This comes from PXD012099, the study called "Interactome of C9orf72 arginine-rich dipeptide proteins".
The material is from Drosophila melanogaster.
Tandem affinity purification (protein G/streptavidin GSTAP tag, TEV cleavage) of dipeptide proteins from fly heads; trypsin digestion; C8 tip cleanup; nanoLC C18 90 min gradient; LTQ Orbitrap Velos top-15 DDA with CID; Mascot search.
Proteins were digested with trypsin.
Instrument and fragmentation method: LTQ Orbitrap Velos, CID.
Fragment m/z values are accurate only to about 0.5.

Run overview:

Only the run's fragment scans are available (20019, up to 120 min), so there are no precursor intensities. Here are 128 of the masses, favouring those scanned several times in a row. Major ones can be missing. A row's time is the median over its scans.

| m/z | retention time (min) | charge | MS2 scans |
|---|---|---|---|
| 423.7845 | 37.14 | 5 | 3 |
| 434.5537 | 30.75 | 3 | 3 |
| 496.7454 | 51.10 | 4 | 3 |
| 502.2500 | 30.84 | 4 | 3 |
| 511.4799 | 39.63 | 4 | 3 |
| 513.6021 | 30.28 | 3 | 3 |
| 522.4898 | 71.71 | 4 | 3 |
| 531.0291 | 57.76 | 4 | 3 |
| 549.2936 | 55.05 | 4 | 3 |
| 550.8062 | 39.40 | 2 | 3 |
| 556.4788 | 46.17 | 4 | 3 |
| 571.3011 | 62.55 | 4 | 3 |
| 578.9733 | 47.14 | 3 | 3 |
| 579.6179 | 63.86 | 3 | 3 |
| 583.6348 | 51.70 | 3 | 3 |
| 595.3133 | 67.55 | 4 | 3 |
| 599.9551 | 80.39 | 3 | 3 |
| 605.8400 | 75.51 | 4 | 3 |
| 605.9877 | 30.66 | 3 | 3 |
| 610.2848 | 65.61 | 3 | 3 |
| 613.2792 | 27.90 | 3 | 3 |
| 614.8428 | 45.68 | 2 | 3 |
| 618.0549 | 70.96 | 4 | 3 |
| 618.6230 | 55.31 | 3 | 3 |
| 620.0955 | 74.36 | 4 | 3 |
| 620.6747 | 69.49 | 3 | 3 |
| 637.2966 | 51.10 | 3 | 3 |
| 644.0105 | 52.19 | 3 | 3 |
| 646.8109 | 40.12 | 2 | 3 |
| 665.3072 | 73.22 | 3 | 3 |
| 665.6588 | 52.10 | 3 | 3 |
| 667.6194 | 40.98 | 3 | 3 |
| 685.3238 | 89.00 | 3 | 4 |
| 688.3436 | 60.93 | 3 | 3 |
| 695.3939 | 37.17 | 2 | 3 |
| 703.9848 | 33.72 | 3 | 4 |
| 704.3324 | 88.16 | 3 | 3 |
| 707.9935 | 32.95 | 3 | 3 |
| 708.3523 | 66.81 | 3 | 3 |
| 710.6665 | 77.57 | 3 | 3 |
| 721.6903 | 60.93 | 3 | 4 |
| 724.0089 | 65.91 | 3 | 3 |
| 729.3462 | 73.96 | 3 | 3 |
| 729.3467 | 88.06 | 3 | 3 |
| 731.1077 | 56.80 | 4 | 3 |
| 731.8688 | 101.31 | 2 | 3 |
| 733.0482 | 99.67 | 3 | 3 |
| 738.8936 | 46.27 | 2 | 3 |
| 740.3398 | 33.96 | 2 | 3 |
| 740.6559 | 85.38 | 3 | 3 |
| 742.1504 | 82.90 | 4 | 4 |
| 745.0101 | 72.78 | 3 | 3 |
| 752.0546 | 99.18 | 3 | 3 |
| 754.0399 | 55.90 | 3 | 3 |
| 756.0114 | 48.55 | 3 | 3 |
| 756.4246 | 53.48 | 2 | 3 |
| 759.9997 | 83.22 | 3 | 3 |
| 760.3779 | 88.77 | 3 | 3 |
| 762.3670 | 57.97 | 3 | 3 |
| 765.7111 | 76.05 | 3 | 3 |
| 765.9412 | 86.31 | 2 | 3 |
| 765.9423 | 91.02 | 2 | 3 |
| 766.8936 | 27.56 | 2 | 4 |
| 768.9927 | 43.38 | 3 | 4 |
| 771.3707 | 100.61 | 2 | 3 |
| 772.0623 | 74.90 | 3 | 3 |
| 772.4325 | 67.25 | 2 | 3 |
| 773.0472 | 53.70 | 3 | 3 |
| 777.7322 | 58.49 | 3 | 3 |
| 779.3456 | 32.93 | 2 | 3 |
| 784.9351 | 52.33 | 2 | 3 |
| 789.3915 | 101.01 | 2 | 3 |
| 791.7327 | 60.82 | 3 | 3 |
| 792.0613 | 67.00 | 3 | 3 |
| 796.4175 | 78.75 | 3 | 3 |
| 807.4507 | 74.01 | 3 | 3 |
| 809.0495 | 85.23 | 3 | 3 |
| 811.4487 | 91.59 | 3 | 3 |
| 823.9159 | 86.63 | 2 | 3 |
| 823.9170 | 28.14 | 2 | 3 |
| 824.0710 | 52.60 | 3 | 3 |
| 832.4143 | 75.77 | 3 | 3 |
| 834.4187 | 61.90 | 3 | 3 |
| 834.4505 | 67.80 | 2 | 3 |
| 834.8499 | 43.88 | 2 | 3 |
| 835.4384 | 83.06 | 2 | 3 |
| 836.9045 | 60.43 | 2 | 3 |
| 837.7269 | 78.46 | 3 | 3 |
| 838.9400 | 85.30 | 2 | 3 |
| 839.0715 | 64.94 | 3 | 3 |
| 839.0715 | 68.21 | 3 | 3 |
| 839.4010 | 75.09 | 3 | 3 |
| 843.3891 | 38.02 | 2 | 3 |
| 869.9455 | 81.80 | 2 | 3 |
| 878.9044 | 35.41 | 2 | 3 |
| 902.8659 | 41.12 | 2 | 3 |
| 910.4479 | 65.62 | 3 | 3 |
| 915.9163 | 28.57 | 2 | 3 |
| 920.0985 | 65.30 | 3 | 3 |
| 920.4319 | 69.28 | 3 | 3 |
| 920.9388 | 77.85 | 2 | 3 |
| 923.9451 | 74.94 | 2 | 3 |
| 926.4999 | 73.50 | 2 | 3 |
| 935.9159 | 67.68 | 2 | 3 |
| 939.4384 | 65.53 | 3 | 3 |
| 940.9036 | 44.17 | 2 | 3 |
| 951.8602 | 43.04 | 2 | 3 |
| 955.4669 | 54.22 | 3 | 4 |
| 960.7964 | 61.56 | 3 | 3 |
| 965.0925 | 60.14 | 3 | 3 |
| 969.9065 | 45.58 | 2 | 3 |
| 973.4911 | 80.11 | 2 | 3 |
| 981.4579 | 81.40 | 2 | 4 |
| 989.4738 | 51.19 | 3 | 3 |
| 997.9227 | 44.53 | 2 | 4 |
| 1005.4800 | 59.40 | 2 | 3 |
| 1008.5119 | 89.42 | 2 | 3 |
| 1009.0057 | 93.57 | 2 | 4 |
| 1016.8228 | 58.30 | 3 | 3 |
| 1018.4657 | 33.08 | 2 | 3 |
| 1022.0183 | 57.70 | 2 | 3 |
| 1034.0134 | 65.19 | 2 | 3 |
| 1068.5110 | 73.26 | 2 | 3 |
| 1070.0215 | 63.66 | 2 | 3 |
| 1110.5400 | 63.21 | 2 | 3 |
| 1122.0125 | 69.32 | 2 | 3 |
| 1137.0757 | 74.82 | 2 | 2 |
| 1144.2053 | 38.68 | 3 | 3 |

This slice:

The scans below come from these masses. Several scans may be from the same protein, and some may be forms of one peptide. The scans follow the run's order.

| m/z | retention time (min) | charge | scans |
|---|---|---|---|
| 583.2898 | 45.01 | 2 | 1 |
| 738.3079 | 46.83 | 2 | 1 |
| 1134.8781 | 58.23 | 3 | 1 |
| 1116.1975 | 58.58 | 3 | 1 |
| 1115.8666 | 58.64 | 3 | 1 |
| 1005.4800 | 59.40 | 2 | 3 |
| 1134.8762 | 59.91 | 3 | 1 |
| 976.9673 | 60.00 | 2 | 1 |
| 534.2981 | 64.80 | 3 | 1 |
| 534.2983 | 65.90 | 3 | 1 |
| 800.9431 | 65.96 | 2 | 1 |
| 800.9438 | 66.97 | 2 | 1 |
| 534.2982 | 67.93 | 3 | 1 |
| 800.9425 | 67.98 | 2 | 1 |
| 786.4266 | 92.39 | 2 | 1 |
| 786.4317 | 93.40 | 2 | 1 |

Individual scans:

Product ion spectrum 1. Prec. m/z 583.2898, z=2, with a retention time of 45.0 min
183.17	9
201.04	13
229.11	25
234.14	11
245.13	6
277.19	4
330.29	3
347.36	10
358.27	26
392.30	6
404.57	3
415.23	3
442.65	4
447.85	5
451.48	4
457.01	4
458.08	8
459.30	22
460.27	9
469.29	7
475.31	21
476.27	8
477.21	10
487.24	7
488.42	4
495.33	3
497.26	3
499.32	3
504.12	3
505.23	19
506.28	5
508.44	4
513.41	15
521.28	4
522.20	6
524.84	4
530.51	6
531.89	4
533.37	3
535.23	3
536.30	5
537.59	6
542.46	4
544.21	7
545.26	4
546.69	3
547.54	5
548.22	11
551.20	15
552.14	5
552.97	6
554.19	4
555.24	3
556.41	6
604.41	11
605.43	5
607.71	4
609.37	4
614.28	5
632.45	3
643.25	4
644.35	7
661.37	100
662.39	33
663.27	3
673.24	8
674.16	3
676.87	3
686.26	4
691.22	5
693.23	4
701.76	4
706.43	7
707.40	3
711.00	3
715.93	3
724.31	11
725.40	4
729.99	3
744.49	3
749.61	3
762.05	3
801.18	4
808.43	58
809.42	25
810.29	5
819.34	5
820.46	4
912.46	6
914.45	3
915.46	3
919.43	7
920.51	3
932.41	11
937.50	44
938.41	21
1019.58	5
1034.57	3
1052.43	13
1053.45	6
Fragment assignments:
234.14 → y2+ +SK
347.36 → y3+ +L
475.31 → y4+ +Q
604.41 → y5+ +E
661.37 → y6+ +G
808.43 → y7+ +F
937.50 → y8+ +E
1052.43 → y9+ +D
229.11 → b2+ +LD
358.27 → b3+ +E
505.23 → b4+ +F
691.22 → b6+ +GE
819.34 → b7+ +Q
932.41 → b8+ +L
1019.58 → b9+ +S
644.35 → y6-NH3+
919.43 → y8-H2O+
1034.57 → y9-H2O+
487.24 → b4-H2O+
544.21 → b5-H2O+
914.45 → b8-H2O+
915.46 → b8-NH3+
201.04 → a2+
477.21 → a4+
476.27 → y4+ isotope
506.28 → b4+ isotope
605.43 → y5+ isotope
662.39 → y6+ isotope
809.42 → y7+ isotope
938.41 → y8+ isotope
1053.45 → y9+ isotope
Possible identities:
* LDEFGEQLSK | almost certain

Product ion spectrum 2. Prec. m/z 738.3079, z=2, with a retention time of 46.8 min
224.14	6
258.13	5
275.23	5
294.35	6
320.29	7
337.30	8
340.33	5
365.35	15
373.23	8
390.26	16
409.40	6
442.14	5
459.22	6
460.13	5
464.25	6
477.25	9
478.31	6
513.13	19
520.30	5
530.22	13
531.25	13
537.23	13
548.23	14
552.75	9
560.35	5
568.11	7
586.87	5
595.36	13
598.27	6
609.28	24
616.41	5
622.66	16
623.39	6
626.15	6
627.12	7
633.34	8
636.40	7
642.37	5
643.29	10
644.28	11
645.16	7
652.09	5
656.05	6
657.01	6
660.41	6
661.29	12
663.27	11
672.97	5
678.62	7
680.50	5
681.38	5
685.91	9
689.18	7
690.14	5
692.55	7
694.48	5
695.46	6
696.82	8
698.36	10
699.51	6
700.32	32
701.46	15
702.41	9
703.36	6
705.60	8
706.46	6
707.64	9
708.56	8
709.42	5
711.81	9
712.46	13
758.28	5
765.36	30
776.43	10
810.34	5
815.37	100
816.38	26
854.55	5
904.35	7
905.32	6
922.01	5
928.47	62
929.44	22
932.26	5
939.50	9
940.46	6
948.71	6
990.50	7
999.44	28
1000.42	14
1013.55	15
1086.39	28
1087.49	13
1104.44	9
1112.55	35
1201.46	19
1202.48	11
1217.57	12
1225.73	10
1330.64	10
Fragment assignments:
537.23 → y4+
700.32 → y5+ +Y
815.37 → y6+ +D
928.47 → y7+ +I
999.44 → y8+ +A
1086.39 → y9+ +S
1201.46 → y10+ +D
477.25 → b4+
548.23 → b5+ +A
661.29 → b6+ +I
258.13 → b2-NH3+
459.22 → b4-H2O+
530.22 → b5-H2O+
643.29 → b6-H2O+
644.28 → b6-NH3+
758.28 → b7-H2O+
701.46 → y5+ isotope
816.38 → y6+ isotope
929.44 → y7+ isotope
1000.42 → y8+ isotope
1087.49 → y9+ isotope
1202.48 → y10+ isotope
Possible identities:
* C[Carbamidomethyl]NDSAIDYNEFK | almost certain

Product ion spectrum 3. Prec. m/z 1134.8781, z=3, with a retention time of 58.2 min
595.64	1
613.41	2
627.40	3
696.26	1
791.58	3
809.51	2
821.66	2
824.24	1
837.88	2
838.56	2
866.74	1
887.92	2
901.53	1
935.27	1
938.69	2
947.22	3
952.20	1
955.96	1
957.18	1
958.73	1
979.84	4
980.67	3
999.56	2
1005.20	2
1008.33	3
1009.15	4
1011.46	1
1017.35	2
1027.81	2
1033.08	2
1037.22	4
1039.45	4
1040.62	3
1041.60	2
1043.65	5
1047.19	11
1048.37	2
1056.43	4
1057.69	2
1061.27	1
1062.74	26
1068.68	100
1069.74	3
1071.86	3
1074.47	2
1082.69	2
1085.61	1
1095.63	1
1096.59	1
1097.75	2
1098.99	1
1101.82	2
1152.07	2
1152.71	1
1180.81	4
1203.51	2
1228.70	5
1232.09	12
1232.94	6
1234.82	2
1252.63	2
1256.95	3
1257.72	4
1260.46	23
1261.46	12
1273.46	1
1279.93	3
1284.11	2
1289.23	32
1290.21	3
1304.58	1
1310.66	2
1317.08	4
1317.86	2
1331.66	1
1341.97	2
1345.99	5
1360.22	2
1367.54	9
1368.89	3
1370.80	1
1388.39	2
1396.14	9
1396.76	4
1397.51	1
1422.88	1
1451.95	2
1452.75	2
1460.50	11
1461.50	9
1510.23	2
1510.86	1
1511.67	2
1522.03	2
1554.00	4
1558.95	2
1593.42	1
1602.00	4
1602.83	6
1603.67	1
Fragment assignments:
1039.45 → y9+
627.40 → y11++ +TL
1260.46 → y22++
1460.50 → y26++
1602.00 → y29++ +PSV
1047.19 → b19++
1040.62 → y9+ isotope
Possible identities:
* SLPSVETLGC[Carbamidomethyl]TSVIC[Carbamidomethyl]SD[Carbamidomethyl]KTGTLTTNQM[Oxidation]SVSR | less likely
* SLPSVE[Carbamidomethyl]TLGC[Carbamidomethyl]TSVIC[Carbamidomethyl]SDKTGTLTTNQM[Oxidation]SVSR | less likely
* [Carbamidomethyl]-SLPSVETLGC[Carbamidomethyl]TSVIC[Carbamidomethyl]SDKTGTLTTNQM[Oxidation]SVSR | less likely
* SLPSVETLGC[Carbamidomethyl]TSVIC[Carbamidomethyl]SDK[Carbamidomethyl]TGTLTTNQM[Oxidation]SVSR | less likely

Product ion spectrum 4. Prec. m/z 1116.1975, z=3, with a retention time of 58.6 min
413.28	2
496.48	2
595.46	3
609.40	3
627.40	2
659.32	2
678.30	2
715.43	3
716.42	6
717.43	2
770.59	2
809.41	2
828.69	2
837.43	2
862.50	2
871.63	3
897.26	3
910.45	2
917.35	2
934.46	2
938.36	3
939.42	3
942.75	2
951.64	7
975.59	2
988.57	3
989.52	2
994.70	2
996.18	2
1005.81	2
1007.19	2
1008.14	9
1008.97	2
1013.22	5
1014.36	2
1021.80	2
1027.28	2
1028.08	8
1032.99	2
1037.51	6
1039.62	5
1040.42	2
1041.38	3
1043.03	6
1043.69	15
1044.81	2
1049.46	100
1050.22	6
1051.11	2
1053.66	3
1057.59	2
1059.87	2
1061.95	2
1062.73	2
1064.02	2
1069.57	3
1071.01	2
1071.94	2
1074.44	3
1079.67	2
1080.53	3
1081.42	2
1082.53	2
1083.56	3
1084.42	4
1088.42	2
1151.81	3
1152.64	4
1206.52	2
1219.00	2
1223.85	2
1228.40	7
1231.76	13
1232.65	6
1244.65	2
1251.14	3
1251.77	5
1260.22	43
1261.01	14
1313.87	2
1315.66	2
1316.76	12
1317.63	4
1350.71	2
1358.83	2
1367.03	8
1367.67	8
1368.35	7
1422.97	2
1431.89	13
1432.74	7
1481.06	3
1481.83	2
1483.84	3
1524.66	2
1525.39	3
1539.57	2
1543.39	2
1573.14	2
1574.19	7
Fragment assignments:
938.36 → y8+
1039.62 → y9+ +T
1152.64 → y10+ +L
871.63 → y16++
951.64 → y17++ +C[Carbamidomethyl]
1008.14 → y18++ +I
1231.76 → y22++
1260.22 → y23++ +G
1316.76 → y24++ +L
1431.89 → y26++ +ET
1049.46 → y29+++ +PSV
1040.42 → y9+ isotope
Possible identities:
* SLPSVETLGC[Carbamidomethyl]TSVIC[Carbamidomethyl]SDKTGTLTTNQM[Oxidation]SVSR picked at isotope +1 | less likely

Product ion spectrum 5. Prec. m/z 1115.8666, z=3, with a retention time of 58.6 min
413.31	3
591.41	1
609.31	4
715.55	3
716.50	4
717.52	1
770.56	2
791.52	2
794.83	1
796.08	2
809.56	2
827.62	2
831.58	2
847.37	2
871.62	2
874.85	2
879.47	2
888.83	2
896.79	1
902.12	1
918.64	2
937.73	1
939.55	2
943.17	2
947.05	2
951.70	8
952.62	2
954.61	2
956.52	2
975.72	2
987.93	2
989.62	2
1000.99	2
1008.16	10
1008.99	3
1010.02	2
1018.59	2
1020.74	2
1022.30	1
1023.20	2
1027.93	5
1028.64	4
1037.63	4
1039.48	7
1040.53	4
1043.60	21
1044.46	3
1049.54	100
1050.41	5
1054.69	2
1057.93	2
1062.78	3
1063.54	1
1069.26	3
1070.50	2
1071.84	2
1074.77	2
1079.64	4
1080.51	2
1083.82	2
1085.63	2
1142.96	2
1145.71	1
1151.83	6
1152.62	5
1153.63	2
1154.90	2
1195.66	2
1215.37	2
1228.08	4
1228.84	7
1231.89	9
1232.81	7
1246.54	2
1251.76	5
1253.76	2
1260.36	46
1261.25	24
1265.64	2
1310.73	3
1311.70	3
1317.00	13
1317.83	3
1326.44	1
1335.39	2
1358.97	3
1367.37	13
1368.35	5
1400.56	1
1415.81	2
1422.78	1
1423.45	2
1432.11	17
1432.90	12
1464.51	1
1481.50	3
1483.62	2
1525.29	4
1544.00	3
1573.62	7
Fragment assignments:
1039.48 → y9+
1310.73 → y12+ +GTL
871.62 → y16++
951.70 → y17++ +C[Carbamidomethyl]
1008.16 → y18++ +I
1151.83 → y21++ +TSV
1231.89 → y22++ +C[Carbamidomethyl]
1260.36 → y23++ +G
1317.00 → y24++ +L
1432.11 → y26++ +ET
1481.50 → y27++ +V
1049.54 → y29+++ +PS
827.62 → b8+
809.56 → b8-H2O+
1043.60 → y29-H2O+++ or y29-NH3+++
1367.37 → y25++ or b26-H2O++
1040.53 → y9+ isotope
Possible identities:
* SLPSVETLGC[Carbamidomethyl]TSVIC[Carbamidomethyl]SDKTGTLTTNQM[Oxidation]SVSR | almost certain

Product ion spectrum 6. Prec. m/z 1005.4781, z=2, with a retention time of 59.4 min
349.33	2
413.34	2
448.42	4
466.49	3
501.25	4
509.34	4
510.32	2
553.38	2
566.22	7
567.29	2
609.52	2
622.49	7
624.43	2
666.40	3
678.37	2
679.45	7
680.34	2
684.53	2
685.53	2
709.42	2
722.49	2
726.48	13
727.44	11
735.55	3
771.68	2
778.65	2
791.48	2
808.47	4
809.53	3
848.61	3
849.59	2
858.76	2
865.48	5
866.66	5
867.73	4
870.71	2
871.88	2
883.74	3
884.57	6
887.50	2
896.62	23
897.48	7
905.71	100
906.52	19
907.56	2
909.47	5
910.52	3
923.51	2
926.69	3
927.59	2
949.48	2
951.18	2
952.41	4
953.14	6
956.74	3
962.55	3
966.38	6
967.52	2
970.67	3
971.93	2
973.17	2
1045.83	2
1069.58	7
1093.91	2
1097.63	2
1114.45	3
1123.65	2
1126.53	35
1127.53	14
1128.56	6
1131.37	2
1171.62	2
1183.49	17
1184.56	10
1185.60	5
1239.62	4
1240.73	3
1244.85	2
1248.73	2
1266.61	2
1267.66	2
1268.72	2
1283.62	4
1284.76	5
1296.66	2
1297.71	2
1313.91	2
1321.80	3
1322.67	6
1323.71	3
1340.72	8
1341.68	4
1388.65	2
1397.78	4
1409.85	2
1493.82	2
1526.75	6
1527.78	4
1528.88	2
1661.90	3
Fragment assignments:
349.33 → y3+ +SDK
509.34 → y4+ +C[Carbamidomethyl]
622.49 → y5+ +I
808.47 → y7+ +SV
909.47 → y8+ +T
1069.58 → y9+ +C[Carbamidomethyl]
1126.53 → y10+ +G
1239.62 → y11+ +L
1340.72 → y12+ +T
1526.75 → y13+ +E[Carbamidomethyl]
905.71 → y16++ +PSV
884.57 → b8+
1388.65 → b13+
1661.90 → b15+ +IC[Carbamidomethyl]
791.48 → y7-NH3+
1322.67 → y12-H2O+
896.62 → y16-H2O++
466.49 → b5-H2O+
510.32 → y4+ isotope
809.53 → y7+ isotope
910.52 → y8+ isotope
1127.53 → y10+ isotope
1240.73 → y11+ isotope
1341.68 → y12+ isotope
1527.78 → y13+ isotope
Possible identities:
* SLPSVE[Carbamidomethyl]TLGC[Carbamidomethyl]TSVIC[Carbamidomethyl]SDK | more likely than not

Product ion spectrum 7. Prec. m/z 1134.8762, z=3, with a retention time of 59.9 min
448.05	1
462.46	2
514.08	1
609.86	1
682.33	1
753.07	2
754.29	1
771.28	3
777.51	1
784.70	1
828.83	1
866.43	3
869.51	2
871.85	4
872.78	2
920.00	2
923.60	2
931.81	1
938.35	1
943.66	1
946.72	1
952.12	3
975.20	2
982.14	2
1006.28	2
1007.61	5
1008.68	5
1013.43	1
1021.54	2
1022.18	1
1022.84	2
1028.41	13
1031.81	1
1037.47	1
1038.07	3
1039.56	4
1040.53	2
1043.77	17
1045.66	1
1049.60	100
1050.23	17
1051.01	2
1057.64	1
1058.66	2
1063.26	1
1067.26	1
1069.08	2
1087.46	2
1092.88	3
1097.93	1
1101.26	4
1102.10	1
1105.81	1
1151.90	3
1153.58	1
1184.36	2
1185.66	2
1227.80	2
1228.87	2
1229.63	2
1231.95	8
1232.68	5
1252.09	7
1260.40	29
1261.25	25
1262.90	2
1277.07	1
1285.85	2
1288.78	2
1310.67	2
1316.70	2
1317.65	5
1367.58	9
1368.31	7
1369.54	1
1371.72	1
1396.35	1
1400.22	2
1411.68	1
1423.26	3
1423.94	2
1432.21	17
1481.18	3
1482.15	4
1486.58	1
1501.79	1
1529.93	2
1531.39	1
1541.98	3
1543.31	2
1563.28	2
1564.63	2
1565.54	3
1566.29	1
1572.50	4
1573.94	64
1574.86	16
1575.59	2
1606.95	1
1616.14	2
Compared with scan 5, the neutral mass is about 57.03 Da heavier. The peaks in common include scan 5's y9+, y23++, y24++, y27++ and y29+++.
Fragment assignments:
1039.56 → y9+
1101.26 → y20++
1260.40 → y23++ +GC[Carbamidomethyl]T
1316.70 → y24++ +L
1367.58 → y25++ +T
1481.18 → y27++ +VE
1049.60 → y29+++ +PS
771.28 → b7+
1021.54 → y9-H2O+
1038.07 → b19-H2O++
1040.53 → y9+ isotope
Possible identities:
* [Carbamidomethyl]-SLPSVETLGC[Carbamidomethyl]TSVIC[Carbamidomethyl]SDKTGTLTTNQM[Oxidation]SVSR | about even
* SLPSVE[Carbamidomethyl]TLGC[Carbamidomethyl]TSVIC[Carbamidomethyl]SDKTGTLTTNQM[Oxidation]SVSR | less likely

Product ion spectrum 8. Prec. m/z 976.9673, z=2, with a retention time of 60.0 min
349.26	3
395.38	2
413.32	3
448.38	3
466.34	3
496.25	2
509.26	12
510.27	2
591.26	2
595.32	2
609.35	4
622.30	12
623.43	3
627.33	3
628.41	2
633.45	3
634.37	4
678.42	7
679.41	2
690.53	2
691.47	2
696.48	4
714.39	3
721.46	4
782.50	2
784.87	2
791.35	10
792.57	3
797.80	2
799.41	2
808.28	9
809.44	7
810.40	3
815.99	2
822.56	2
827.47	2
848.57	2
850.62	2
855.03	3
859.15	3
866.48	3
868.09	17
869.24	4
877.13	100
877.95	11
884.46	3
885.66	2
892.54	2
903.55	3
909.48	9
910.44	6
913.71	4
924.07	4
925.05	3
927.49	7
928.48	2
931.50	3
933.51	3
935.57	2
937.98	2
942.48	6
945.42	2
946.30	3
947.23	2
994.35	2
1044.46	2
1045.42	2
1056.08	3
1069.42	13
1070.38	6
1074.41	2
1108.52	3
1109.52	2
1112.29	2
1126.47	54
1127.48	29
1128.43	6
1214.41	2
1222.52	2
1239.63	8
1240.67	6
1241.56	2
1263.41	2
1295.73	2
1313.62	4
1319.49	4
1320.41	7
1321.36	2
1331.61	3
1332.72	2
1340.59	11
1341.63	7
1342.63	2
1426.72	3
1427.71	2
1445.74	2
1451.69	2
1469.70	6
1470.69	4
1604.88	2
Fragment assignments:
349.26 → y3+ +SDK
509.26 → y4+ +C[Carbamidomethyl]
622.30 → y5+ +I
721.46 → y6+ +V
808.28 → y7+ +S
909.48 → y8+ +T
1069.42 → y9+ +C[Carbamidomethyl]
1126.47 → y10+ +G
1239.63 → y11+ +L
1340.59 → y12+ +T
1469.70 → y13+ +E
784.87 → y14++ +V
877.13 → y16++ +PS
933.51 → y17++ +L
714.39 → b7+
827.47 → b8+ +L
884.46 → b9+ +G
1331.61 → b13+
1604.88 → b15+ +IC[Carbamidomethyl]
791.35 → y7-NH3+
1108.52 → y10-H2O+
1222.52 → y11-NH3+
1451.69 → y13-H2O+
868.09 → y16-H2O++
466.34 → b5-H2O+
595.32 → b6-H2O+
696.48 → b7-H2O+
866.48 → b9-H2O+
1313.62 → b13-H2O+
1426.72 → b14-H2O+
510.27 → y4+ isotope
623.43 → y5+ isotope
910.44 → y8+ isotope
1070.38 → y9+ isotope
1127.48 → y10+ isotope
1240.67 → y11+ isotope
1332.72 → b13+ isotope
1341.63 → y12+ isotope
1427.71 → b14-H2O+ isotope
1470.69 → y13+ isotope
Possible identities:
* SLPSVETLGC[Carbamidomethyl]TSVIC[Carbamidomethyl]SDK | almost certain

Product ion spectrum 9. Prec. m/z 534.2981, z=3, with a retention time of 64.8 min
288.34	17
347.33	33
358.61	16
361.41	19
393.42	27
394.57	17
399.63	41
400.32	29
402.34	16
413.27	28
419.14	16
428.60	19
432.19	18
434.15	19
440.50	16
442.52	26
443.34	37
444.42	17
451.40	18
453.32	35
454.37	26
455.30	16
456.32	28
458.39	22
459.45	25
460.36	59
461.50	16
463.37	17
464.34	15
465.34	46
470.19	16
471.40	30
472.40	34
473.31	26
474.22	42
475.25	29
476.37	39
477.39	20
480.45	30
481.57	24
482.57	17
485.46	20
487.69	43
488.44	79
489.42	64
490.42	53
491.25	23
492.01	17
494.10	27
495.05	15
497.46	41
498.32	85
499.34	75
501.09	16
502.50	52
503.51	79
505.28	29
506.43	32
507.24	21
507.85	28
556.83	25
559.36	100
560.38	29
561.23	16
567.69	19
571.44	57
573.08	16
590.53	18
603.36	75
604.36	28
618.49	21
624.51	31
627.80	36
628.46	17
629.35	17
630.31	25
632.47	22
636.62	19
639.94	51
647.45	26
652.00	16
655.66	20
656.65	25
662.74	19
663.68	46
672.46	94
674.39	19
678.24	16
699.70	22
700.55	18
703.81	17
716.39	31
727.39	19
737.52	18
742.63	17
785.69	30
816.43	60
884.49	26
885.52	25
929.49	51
Fragment assignments:
347.33 → y3+ +AEK
460.36 → y4+ +L
559.36 → y5+ +V
672.46 → y6+ +I
393.42 → y7++ +L
816.43 → b8+
929.49 → b9+ +L
465.34 → b9++
571.44 → b11++ +IV
627.80 → b12++ +L
663.68 → b13++ +A
461.50 → y4+ isotope
560.38 → y5+ isotope
Possible identities:
* VGE[Carbamidomethyl]ATETALIVLAEK | less likely
* [Carbamidomethyl]-VGEATETALIVLAEK | less likely
* VGEATE[Carbamidomethyl]TALIVLAEK | less likely

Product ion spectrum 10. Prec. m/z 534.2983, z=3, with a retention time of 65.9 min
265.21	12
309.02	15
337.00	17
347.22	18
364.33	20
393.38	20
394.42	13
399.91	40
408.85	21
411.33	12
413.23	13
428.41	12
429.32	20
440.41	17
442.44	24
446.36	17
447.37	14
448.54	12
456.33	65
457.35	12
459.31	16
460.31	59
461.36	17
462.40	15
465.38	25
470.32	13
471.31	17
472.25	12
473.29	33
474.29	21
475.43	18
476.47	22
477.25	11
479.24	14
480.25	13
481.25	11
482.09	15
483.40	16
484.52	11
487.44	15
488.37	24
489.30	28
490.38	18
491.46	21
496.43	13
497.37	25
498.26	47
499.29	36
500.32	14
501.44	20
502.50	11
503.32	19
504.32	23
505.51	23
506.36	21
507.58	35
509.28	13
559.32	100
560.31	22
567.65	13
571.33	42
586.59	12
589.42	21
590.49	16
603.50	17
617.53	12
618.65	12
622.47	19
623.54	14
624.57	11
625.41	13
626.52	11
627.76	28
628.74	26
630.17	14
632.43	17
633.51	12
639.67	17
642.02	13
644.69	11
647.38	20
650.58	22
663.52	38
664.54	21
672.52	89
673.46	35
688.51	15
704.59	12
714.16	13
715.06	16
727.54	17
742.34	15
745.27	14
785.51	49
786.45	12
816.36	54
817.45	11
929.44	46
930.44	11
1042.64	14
Fragment assignments:
347.22 → y3+ +AEK
460.31 → y4+ +L
559.32 → y5+ +V
672.52 → y6+ +I
785.51 → y7+ +L
393.38 → y7++
745.27 → b7+
816.36 → b8+ +A
408.85 → b8++
929.44 → b9+ +L
465.38 → b9++
571.33 → b11++ +IV
663.52 → b13++ +LA
399.91 → b8-H2O++
456.33 → b9-H2O++
461.36 → y4+ isotope
560.31 → y5+ isotope
673.46 → y6+ isotope
786.45 → y7+ isotope
817.45 → b8+ isotope
930.44 → b9+ isotope
Possible identities:
* VGE[Carbamidomethyl]ATETALIVLAEK | less likely
* [Carbamidomethyl]-VGEATETALIVLAEK | less likely
* VGEATE[Carbamidomethyl]TALIVLAEK | less likely

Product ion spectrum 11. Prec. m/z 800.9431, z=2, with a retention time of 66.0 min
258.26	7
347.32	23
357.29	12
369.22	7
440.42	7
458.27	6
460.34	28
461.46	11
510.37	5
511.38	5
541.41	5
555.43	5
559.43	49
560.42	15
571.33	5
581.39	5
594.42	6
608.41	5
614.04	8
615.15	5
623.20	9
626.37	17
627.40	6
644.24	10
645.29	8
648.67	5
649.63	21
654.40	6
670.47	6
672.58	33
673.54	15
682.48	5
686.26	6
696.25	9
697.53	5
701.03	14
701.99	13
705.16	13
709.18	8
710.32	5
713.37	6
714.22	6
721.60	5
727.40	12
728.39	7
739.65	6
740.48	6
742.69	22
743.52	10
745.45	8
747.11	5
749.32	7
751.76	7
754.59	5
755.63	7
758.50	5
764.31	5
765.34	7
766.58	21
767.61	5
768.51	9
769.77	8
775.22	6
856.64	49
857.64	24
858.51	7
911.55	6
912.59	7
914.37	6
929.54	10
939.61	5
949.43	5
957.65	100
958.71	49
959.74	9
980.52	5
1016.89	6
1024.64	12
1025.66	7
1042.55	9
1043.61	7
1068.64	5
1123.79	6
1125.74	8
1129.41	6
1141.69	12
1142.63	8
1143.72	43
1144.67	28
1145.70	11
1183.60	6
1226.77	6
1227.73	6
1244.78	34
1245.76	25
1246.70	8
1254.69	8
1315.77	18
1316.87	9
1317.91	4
Fragment assignments:
347.32 → y3+ +AEK
460.34 → y4+ +L
559.43 → y5+ +V
672.58 → y6+ +I
856.64 → y8+ +AL
957.65 → y9+ +T
1143.72 → y10+ +E[Carbamidomethyl]
1244.78 → y11+ +T
623.20 → y11++
1315.77 → y12+ +A
357.29 → b4+
458.27 → b5+ +T
644.24 → b6+ +E[Carbamidomethyl]
745.45 → b7+ +T
929.54 → b9+ +AL
1042.55 → b10+ +I
1141.69 → b11+ +V
1254.69 → b12+ +L
541.41 → y5-H2O+
768.51 → y7-NH3+
939.61 → y9-H2O+
1125.74 → y10-H2O+
649.63 → y12-H2O++
440.42 → b5-H2O+
626.37 → b6-H2O+
727.40 → b7-H2O+
911.55 → b9-H2O+
1024.64 → b10-H2O+
461.46 → y4+ isotope
560.42 → y5+ isotope
627.40 → b6-H2O+ isotope
673.54 → y6+ isotope
728.39 → b7-H2O+ isotope
857.64 → y8+ isotope
958.71 → y9+ isotope
1025.66 → b10-H2O+ isotope
1043.61 → b10+ isotope
1142.63 → b11+ isotope
1144.67 → y10+ isotope
1245.76 → y11+ isotope
1316.87 → y12+ isotope
Possible identities:
* VGEATE[Carbamidomethyl]TALIVLAEK | highly likely

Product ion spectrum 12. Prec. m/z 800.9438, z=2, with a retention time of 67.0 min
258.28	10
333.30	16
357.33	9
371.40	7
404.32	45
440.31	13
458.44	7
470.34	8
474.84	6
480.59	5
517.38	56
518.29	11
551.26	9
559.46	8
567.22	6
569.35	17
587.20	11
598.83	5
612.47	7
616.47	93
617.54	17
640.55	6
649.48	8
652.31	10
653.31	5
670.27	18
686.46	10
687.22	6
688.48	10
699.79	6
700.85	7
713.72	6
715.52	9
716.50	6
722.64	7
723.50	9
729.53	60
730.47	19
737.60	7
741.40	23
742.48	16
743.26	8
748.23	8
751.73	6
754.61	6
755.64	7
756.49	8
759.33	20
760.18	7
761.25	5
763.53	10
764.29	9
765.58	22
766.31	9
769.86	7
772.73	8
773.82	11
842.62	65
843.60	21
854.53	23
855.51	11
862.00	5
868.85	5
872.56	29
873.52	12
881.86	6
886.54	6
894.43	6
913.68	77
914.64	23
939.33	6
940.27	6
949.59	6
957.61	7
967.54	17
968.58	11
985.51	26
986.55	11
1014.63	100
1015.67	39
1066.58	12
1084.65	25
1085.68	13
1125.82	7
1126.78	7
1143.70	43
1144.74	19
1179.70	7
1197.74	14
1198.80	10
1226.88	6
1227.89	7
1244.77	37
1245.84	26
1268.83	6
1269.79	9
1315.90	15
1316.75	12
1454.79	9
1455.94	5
Same precursor as scan 11. A modification may sit on another residue here, which would move the fragments between the two sites. The peaks in common include scan 11's b4+, b5+, y10+, y11+ and y12+.
Fragment assignments:
333.30 → y2+ +E[Carbamidomethyl]K
404.32 → y3+ +A
517.38 → y4+ +L
616.47 → y5+ +V
729.53 → y6+ +I
842.62 → y7+ +L
913.68 → y8+ +A
1014.63 → y9+ +T
1143.70 → y10+ +E
1244.77 → y11+ +T
1315.90 → y12+ +A
751.73 → y14++ +GE
357.33 → b4+
458.44 → b5+ +T
587.20 → b6+ +E
688.48 → b7+ +T
759.33 → b8+ +A
872.56 → b9+ +L
985.51 → b10+ +I
1084.65 → b11+ +V
1197.74 → b12+ +L
1268.83 → b13+ +A
1454.79 → b14+ +E[Carbamidomethyl]
1125.82 → y10-H2O+
1226.88 → y11-H2O+
440.31 → b5-H2O+
569.35 → b6-H2O+
741.40 → b8-H2O+
854.53 → b9-H2O+
967.54 → b10-H2O+
1066.58 → b11-H2O+
1179.70 → b12-H2O+
258.28 → a3+
559.46 → a6+
957.61 → a10+
518.29 → y4+ isotope
617.54 → y5+ isotope
730.47 → y6+ isotope
760.18 → b8+ isotope
843.60 → y7+ isotope
855.51 → b9-H2O+ isotope
873.52 → b9+ isotope
914.64 → y8+ isotope
968.58 → b10-H2O+ isotope
986.55 → b10+ isotope
1015.67 → y9+ isotope
1085.68 → b11+ isotope
1144.74 → y10+ isotope
1198.80 → b12+ isotope
1245.84 → y11+ isotope
1316.75 → y12+ isotope
1455.94 → b14+ isotope
Possible identities:
* VGEATETALIVLAE[Carbamidomethyl]K | highly likely

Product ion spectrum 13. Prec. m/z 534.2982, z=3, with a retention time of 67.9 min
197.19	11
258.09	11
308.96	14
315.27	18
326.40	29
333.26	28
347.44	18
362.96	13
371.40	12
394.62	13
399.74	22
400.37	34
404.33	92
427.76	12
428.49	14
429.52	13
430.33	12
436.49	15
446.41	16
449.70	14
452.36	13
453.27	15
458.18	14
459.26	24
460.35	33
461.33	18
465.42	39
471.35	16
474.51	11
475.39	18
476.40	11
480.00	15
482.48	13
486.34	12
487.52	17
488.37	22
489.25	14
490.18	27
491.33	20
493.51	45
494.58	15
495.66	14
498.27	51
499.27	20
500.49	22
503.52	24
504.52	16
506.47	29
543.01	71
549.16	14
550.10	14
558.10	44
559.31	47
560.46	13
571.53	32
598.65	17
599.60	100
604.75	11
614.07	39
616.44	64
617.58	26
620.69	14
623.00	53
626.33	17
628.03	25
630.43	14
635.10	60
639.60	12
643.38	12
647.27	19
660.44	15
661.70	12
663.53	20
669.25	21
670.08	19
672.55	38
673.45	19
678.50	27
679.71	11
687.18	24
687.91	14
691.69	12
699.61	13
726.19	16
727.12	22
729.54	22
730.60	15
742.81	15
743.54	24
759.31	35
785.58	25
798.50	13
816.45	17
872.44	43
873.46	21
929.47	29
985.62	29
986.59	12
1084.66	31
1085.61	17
The same neutral mass as scan 12, at another charge. Shared peaks include scan 12's b8+, b9+, b10+, b11+, y2+, y3+, y5+ and y6+.
Fragment assignments:
333.26 → y2+ +E[Carbamidomethyl]K
404.33 → y3+ +A
616.44 → y5+ +VL
729.54 → y6+ +I
623.00 → y11++
759.31 → b8+
872.44 → b9+ +L
985.62 → b10+ +I
493.51 → b10++
1084.66 → b11+ +V
543.01 → b11++
599.60 → b12++ +L
635.10 → b13++ +A
315.27 → y2-H2O+
617.58 → y5+ isotope
873.46 → b9+ isotope
986.59 → b10+ isotope
1085.61 → b11+ isotope
Possible identities:
* VGEATETALIVLAE[Carbamidomethyl]K | about even
* VGEATE[Carbamidomethyl]TALIVLAEK | less likely

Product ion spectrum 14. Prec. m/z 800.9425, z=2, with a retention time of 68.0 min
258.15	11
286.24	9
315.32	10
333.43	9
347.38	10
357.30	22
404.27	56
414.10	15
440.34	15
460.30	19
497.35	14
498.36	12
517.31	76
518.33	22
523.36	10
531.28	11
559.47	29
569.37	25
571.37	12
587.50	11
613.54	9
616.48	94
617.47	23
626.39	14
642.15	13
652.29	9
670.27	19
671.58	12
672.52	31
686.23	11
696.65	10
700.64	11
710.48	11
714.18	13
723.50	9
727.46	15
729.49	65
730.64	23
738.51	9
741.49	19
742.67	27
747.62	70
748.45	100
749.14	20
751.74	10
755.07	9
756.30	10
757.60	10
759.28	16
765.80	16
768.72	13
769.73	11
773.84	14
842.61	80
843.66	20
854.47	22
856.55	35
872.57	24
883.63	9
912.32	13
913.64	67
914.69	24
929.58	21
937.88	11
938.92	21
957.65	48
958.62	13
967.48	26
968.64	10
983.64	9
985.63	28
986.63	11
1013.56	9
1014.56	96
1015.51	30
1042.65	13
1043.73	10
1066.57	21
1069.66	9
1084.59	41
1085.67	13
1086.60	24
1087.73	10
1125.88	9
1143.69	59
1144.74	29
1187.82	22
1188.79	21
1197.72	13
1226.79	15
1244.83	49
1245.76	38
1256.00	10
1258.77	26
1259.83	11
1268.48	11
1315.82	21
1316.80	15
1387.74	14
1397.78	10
The same precursor as scan 11, but 2 min later. A modification may sit on another residue here, which would move the fragments between the two sites. The peaks in common include that scan's b4+, y10+, y11+ and y12+.
Fragment assignments:
404.27 → y3+ +AE[Carbamidomethyl]K
517.31 → y4+ +L
616.48 → y5+ +V
729.49 → y6+ +I
842.61 → y7+ +L
913.64 → y8+ +A
1014.56 → y9+ +T
1143.69 → y10+ +E
1244.83 → y11+ +T
1315.82 → y12+ +A
286.24 → b3+ +VGE
357.30 → b4+ +A
872.57 → b9+
985.63 → b10+ +I
1084.59 → b11+ +V
1197.72 → b12+ +L
1226.79 → y11-H2O+
440.34 → b5-H2O+
569.37 → b6-H2O+
741.49 → b8-H2O+
854.47 → b9-H2O+
258.15 → a3+
518.33 → y4+ isotope
617.47 → y5+ isotope
730.64 → y6+ isotope
843.66 → y7+ isotope
914.69 → y8+ isotope
986.63 → b10+ isotope
1015.51 → y9+ isotope
1085.67 → b11+ isotope
1144.74 → y10+ isotope
1245.76 → y11+ isotope
1316.80 → y12+ isotope
Possible identities:
* VGEATETALIVLAE[Carbamidomethyl]K | more likely than not
* VGEATETALIVLAEK[Carbamidomethyl] | less likely

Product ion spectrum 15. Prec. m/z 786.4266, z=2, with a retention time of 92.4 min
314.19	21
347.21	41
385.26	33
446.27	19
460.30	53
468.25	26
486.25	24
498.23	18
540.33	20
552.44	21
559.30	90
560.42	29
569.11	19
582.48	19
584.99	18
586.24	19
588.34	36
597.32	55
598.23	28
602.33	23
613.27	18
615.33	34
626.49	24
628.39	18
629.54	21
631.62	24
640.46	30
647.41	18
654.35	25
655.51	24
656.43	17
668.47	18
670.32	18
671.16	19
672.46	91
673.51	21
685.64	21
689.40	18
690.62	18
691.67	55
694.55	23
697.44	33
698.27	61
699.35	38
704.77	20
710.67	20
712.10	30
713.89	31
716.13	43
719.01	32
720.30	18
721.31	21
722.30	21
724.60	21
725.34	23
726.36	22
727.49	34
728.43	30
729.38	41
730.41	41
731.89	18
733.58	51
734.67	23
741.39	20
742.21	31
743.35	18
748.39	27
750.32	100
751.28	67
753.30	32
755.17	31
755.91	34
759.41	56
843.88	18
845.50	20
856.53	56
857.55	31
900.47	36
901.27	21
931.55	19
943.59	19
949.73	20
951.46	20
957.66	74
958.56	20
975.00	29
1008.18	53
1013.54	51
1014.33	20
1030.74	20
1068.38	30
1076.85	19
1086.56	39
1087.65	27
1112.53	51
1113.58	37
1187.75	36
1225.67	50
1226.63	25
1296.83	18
Against scan 11, the neutral mass is about 29.03 Da lighter. Shared peaks include that scan's y3+, y4+, y5+, y6+, y8+ and y9+. Shifted by that mass: that scan's b6+ to 615.33, b9+ to 900.47, b10+ to 1013.54, b11+ to 1112.53, b12+ to 1225.67.
Fragment assignments:
347.21 → y3+ +AEK
460.30 → y4+ +L
559.30 → y5+ +V
672.46 → y6+ +I
856.53 → y8+ +AL
957.66 → y9+ +T
1086.56 → y10+ +E
1187.75 → y11+ +T
694.55 → y13++ +EA
314.19 → b3+ +[Formyl]-VGE
385.26 → b4+ +A
486.25 → b5+ +T
615.33 → b6+ +E
900.47 → b9+ +TAL
1013.54 → b10+ +I
1112.53 → b11+ +V
1225.67 → b12+ +L
1296.83 → b13+ +A
468.25 → b5-H2O+
560.42 → y5+ isotope
673.51 → y6+ isotope
857.55 → y8+ isotope
958.56 → y9+ isotope
1087.65 → y10+ isotope
1113.58 → b11+ isotope
1226.63 → b12+ isotope
Possible identities:
* [Formyl]-VGEATETALIVLAEK | highly likely

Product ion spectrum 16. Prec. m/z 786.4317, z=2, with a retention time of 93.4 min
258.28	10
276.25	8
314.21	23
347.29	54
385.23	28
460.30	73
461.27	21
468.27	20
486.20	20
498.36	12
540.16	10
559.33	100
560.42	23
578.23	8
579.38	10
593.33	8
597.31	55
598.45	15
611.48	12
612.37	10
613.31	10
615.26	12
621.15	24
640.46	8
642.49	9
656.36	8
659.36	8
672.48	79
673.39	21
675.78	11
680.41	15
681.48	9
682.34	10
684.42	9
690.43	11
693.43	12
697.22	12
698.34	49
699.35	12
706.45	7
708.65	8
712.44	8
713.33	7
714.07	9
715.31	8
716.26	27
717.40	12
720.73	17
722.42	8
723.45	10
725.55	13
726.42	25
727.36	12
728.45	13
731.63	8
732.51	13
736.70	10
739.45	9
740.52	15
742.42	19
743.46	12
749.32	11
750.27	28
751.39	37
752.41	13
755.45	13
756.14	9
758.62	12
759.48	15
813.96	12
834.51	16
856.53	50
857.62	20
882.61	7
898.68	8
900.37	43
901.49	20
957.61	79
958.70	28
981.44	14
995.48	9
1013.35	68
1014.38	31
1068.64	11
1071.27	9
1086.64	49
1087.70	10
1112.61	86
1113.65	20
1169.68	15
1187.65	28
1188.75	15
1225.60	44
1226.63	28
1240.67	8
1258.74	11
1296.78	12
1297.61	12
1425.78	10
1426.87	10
The same precursor as scan 15. Recurring here: that scan's y3+, y4+, y5+, y6+, y8+, y9+, y10+ and y11+.
Fragment assignments:
276.25 → y2+ +EK
347.29 → y3+ +A
460.30 → y4+ +L
559.33 → y5+ +V
672.48 → y6+ +I
856.53 → y8+ +AL
957.61 → y9+ +T
1086.64 → y10+ +E
1187.65 → y11+ +T
1258.74 → y12+ +A
314.21 → b3+ +[Formyl]-VGE
385.23 → b4+ +A
486.20 → b5+ +T
615.26 → b6+ +E
716.26 → b7+ +T
900.37 → b9+ +AL
1112.61 → b11+ +IV
1225.60 → b12+ +L
1296.78 → b13+ +A
1425.78 → b14+ +E
1068.64 → y10-H2O+
1169.68 → y11-H2O+
1240.67 → y12-H2O+
468.27 → b5-H2O+
597.31 → b6-H2O+
698.34 → b7-H2O+
882.61 → b9-H2O+
995.48 → b10-H2O+
461.27 → y4+ isotope
560.42 → y5+ isotope
598.45 → b6-H2O+ isotope
673.39 → y6+ isotope
699.35 → b7-H2O+ isotope
717.40 → b7+ isotope
857.62 → y8+ isotope
901.49 → b9+ isotope
958.70 → y9+ isotope
1087.70 → y10+ isotope
1113.65 → b11+ isotope
1188.75 → y11+ isotope
1226.63 → b12+ isotope
1297.61 → b13+ isotope
1426.87 → b14+ isotope
Possible identities:
* [Formyl]-VGEATETALIVLAEK | highly likely

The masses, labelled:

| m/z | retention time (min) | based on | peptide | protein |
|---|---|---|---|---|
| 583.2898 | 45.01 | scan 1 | LDEFGEQLSK | SERCA |
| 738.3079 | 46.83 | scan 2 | C[Carbamidomethyl]NDSAIDYNEFK | SERCA |
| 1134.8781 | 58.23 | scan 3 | SLPSVETLGC[Carbamidomethyl]TSVIC[Carbamidomethyl]SD[Carbamidomethyl]KTGTLTTNQM[Oxidation]SVSR (only a guess) | SERCA, if the peptide is right |
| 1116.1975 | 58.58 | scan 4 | SLPSVETLGC[Carbamidomethyl]TSVIC[Carbamidomethyl]SDKTGTLTTNQM[Oxidation]SVSR picked at isotope +1 (only a guess) | SERCA, if the peptide is right |
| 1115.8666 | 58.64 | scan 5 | SLPSVETLGC[Carbamidomethyl]TSVIC[Carbamidomethyl]SDKTGTLTTNQM[Oxidation]SVSR | SERCA |
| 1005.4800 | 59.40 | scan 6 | SLPSVE[Carbamidomethyl]TLGC[Carbamidomethyl]TSVIC[Carbamidomethyl]SDK (uncertain) | SERCA, if the peptide is right |
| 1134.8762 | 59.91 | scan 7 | [Carbamidomethyl]-SLPSVETLGC[Carbamidomethyl]TSVIC[Carbamidomethyl]SDKTGTLTTNQM[Oxidation]SVSR (uncertain) | SERCA, if the peptide is right |
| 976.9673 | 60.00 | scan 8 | SLPSVETLGC[Carbamidomethyl]TSVIC[Carbamidomethyl]SDK | SERCA |
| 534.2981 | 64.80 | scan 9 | VGE[Carbamidomethyl]ATETALIVLAEK (only a guess) | SERCA, if the peptide is right |
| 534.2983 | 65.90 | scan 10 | VGE[Carbamidomethyl]ATETALIVLAEK (only a guess) | SERCA, if the peptide is right |
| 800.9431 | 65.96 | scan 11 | VGEATE[Carbamidomethyl]TALIVLAEK | SERCA |
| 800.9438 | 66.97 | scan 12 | VGEATETALIVLAE[Carbamidomethyl]K | SERCA |
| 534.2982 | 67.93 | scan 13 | VGEATETALIVLAE[Carbamidomethyl]K (uncertain) | SERCA, if the peptide is right |
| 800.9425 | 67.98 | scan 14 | VGEATETALIVLAE[Carbamidomethyl]K (uncertain) | SERCA, if the peptide is right |
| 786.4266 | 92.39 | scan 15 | [Formyl]-VGEATETALIVLAEK | SERCA |
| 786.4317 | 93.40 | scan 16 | [Formyl]-VGEATETALIVLAEK | SERCA |

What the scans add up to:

- Scans 1, 2, 5, 8, 11, 12, 15 and 16: 5 peptides of Calcium-transporting ATPase sarcoplasmic/endoplasmic reticulum type (SERCA, P22700). These scans cover residues 253-262, 335-365, 420-431 and 437-451 of its 1020 residues. Scans 3, 4, 6, 7, 9, 10, 13 and 14 may belong here too.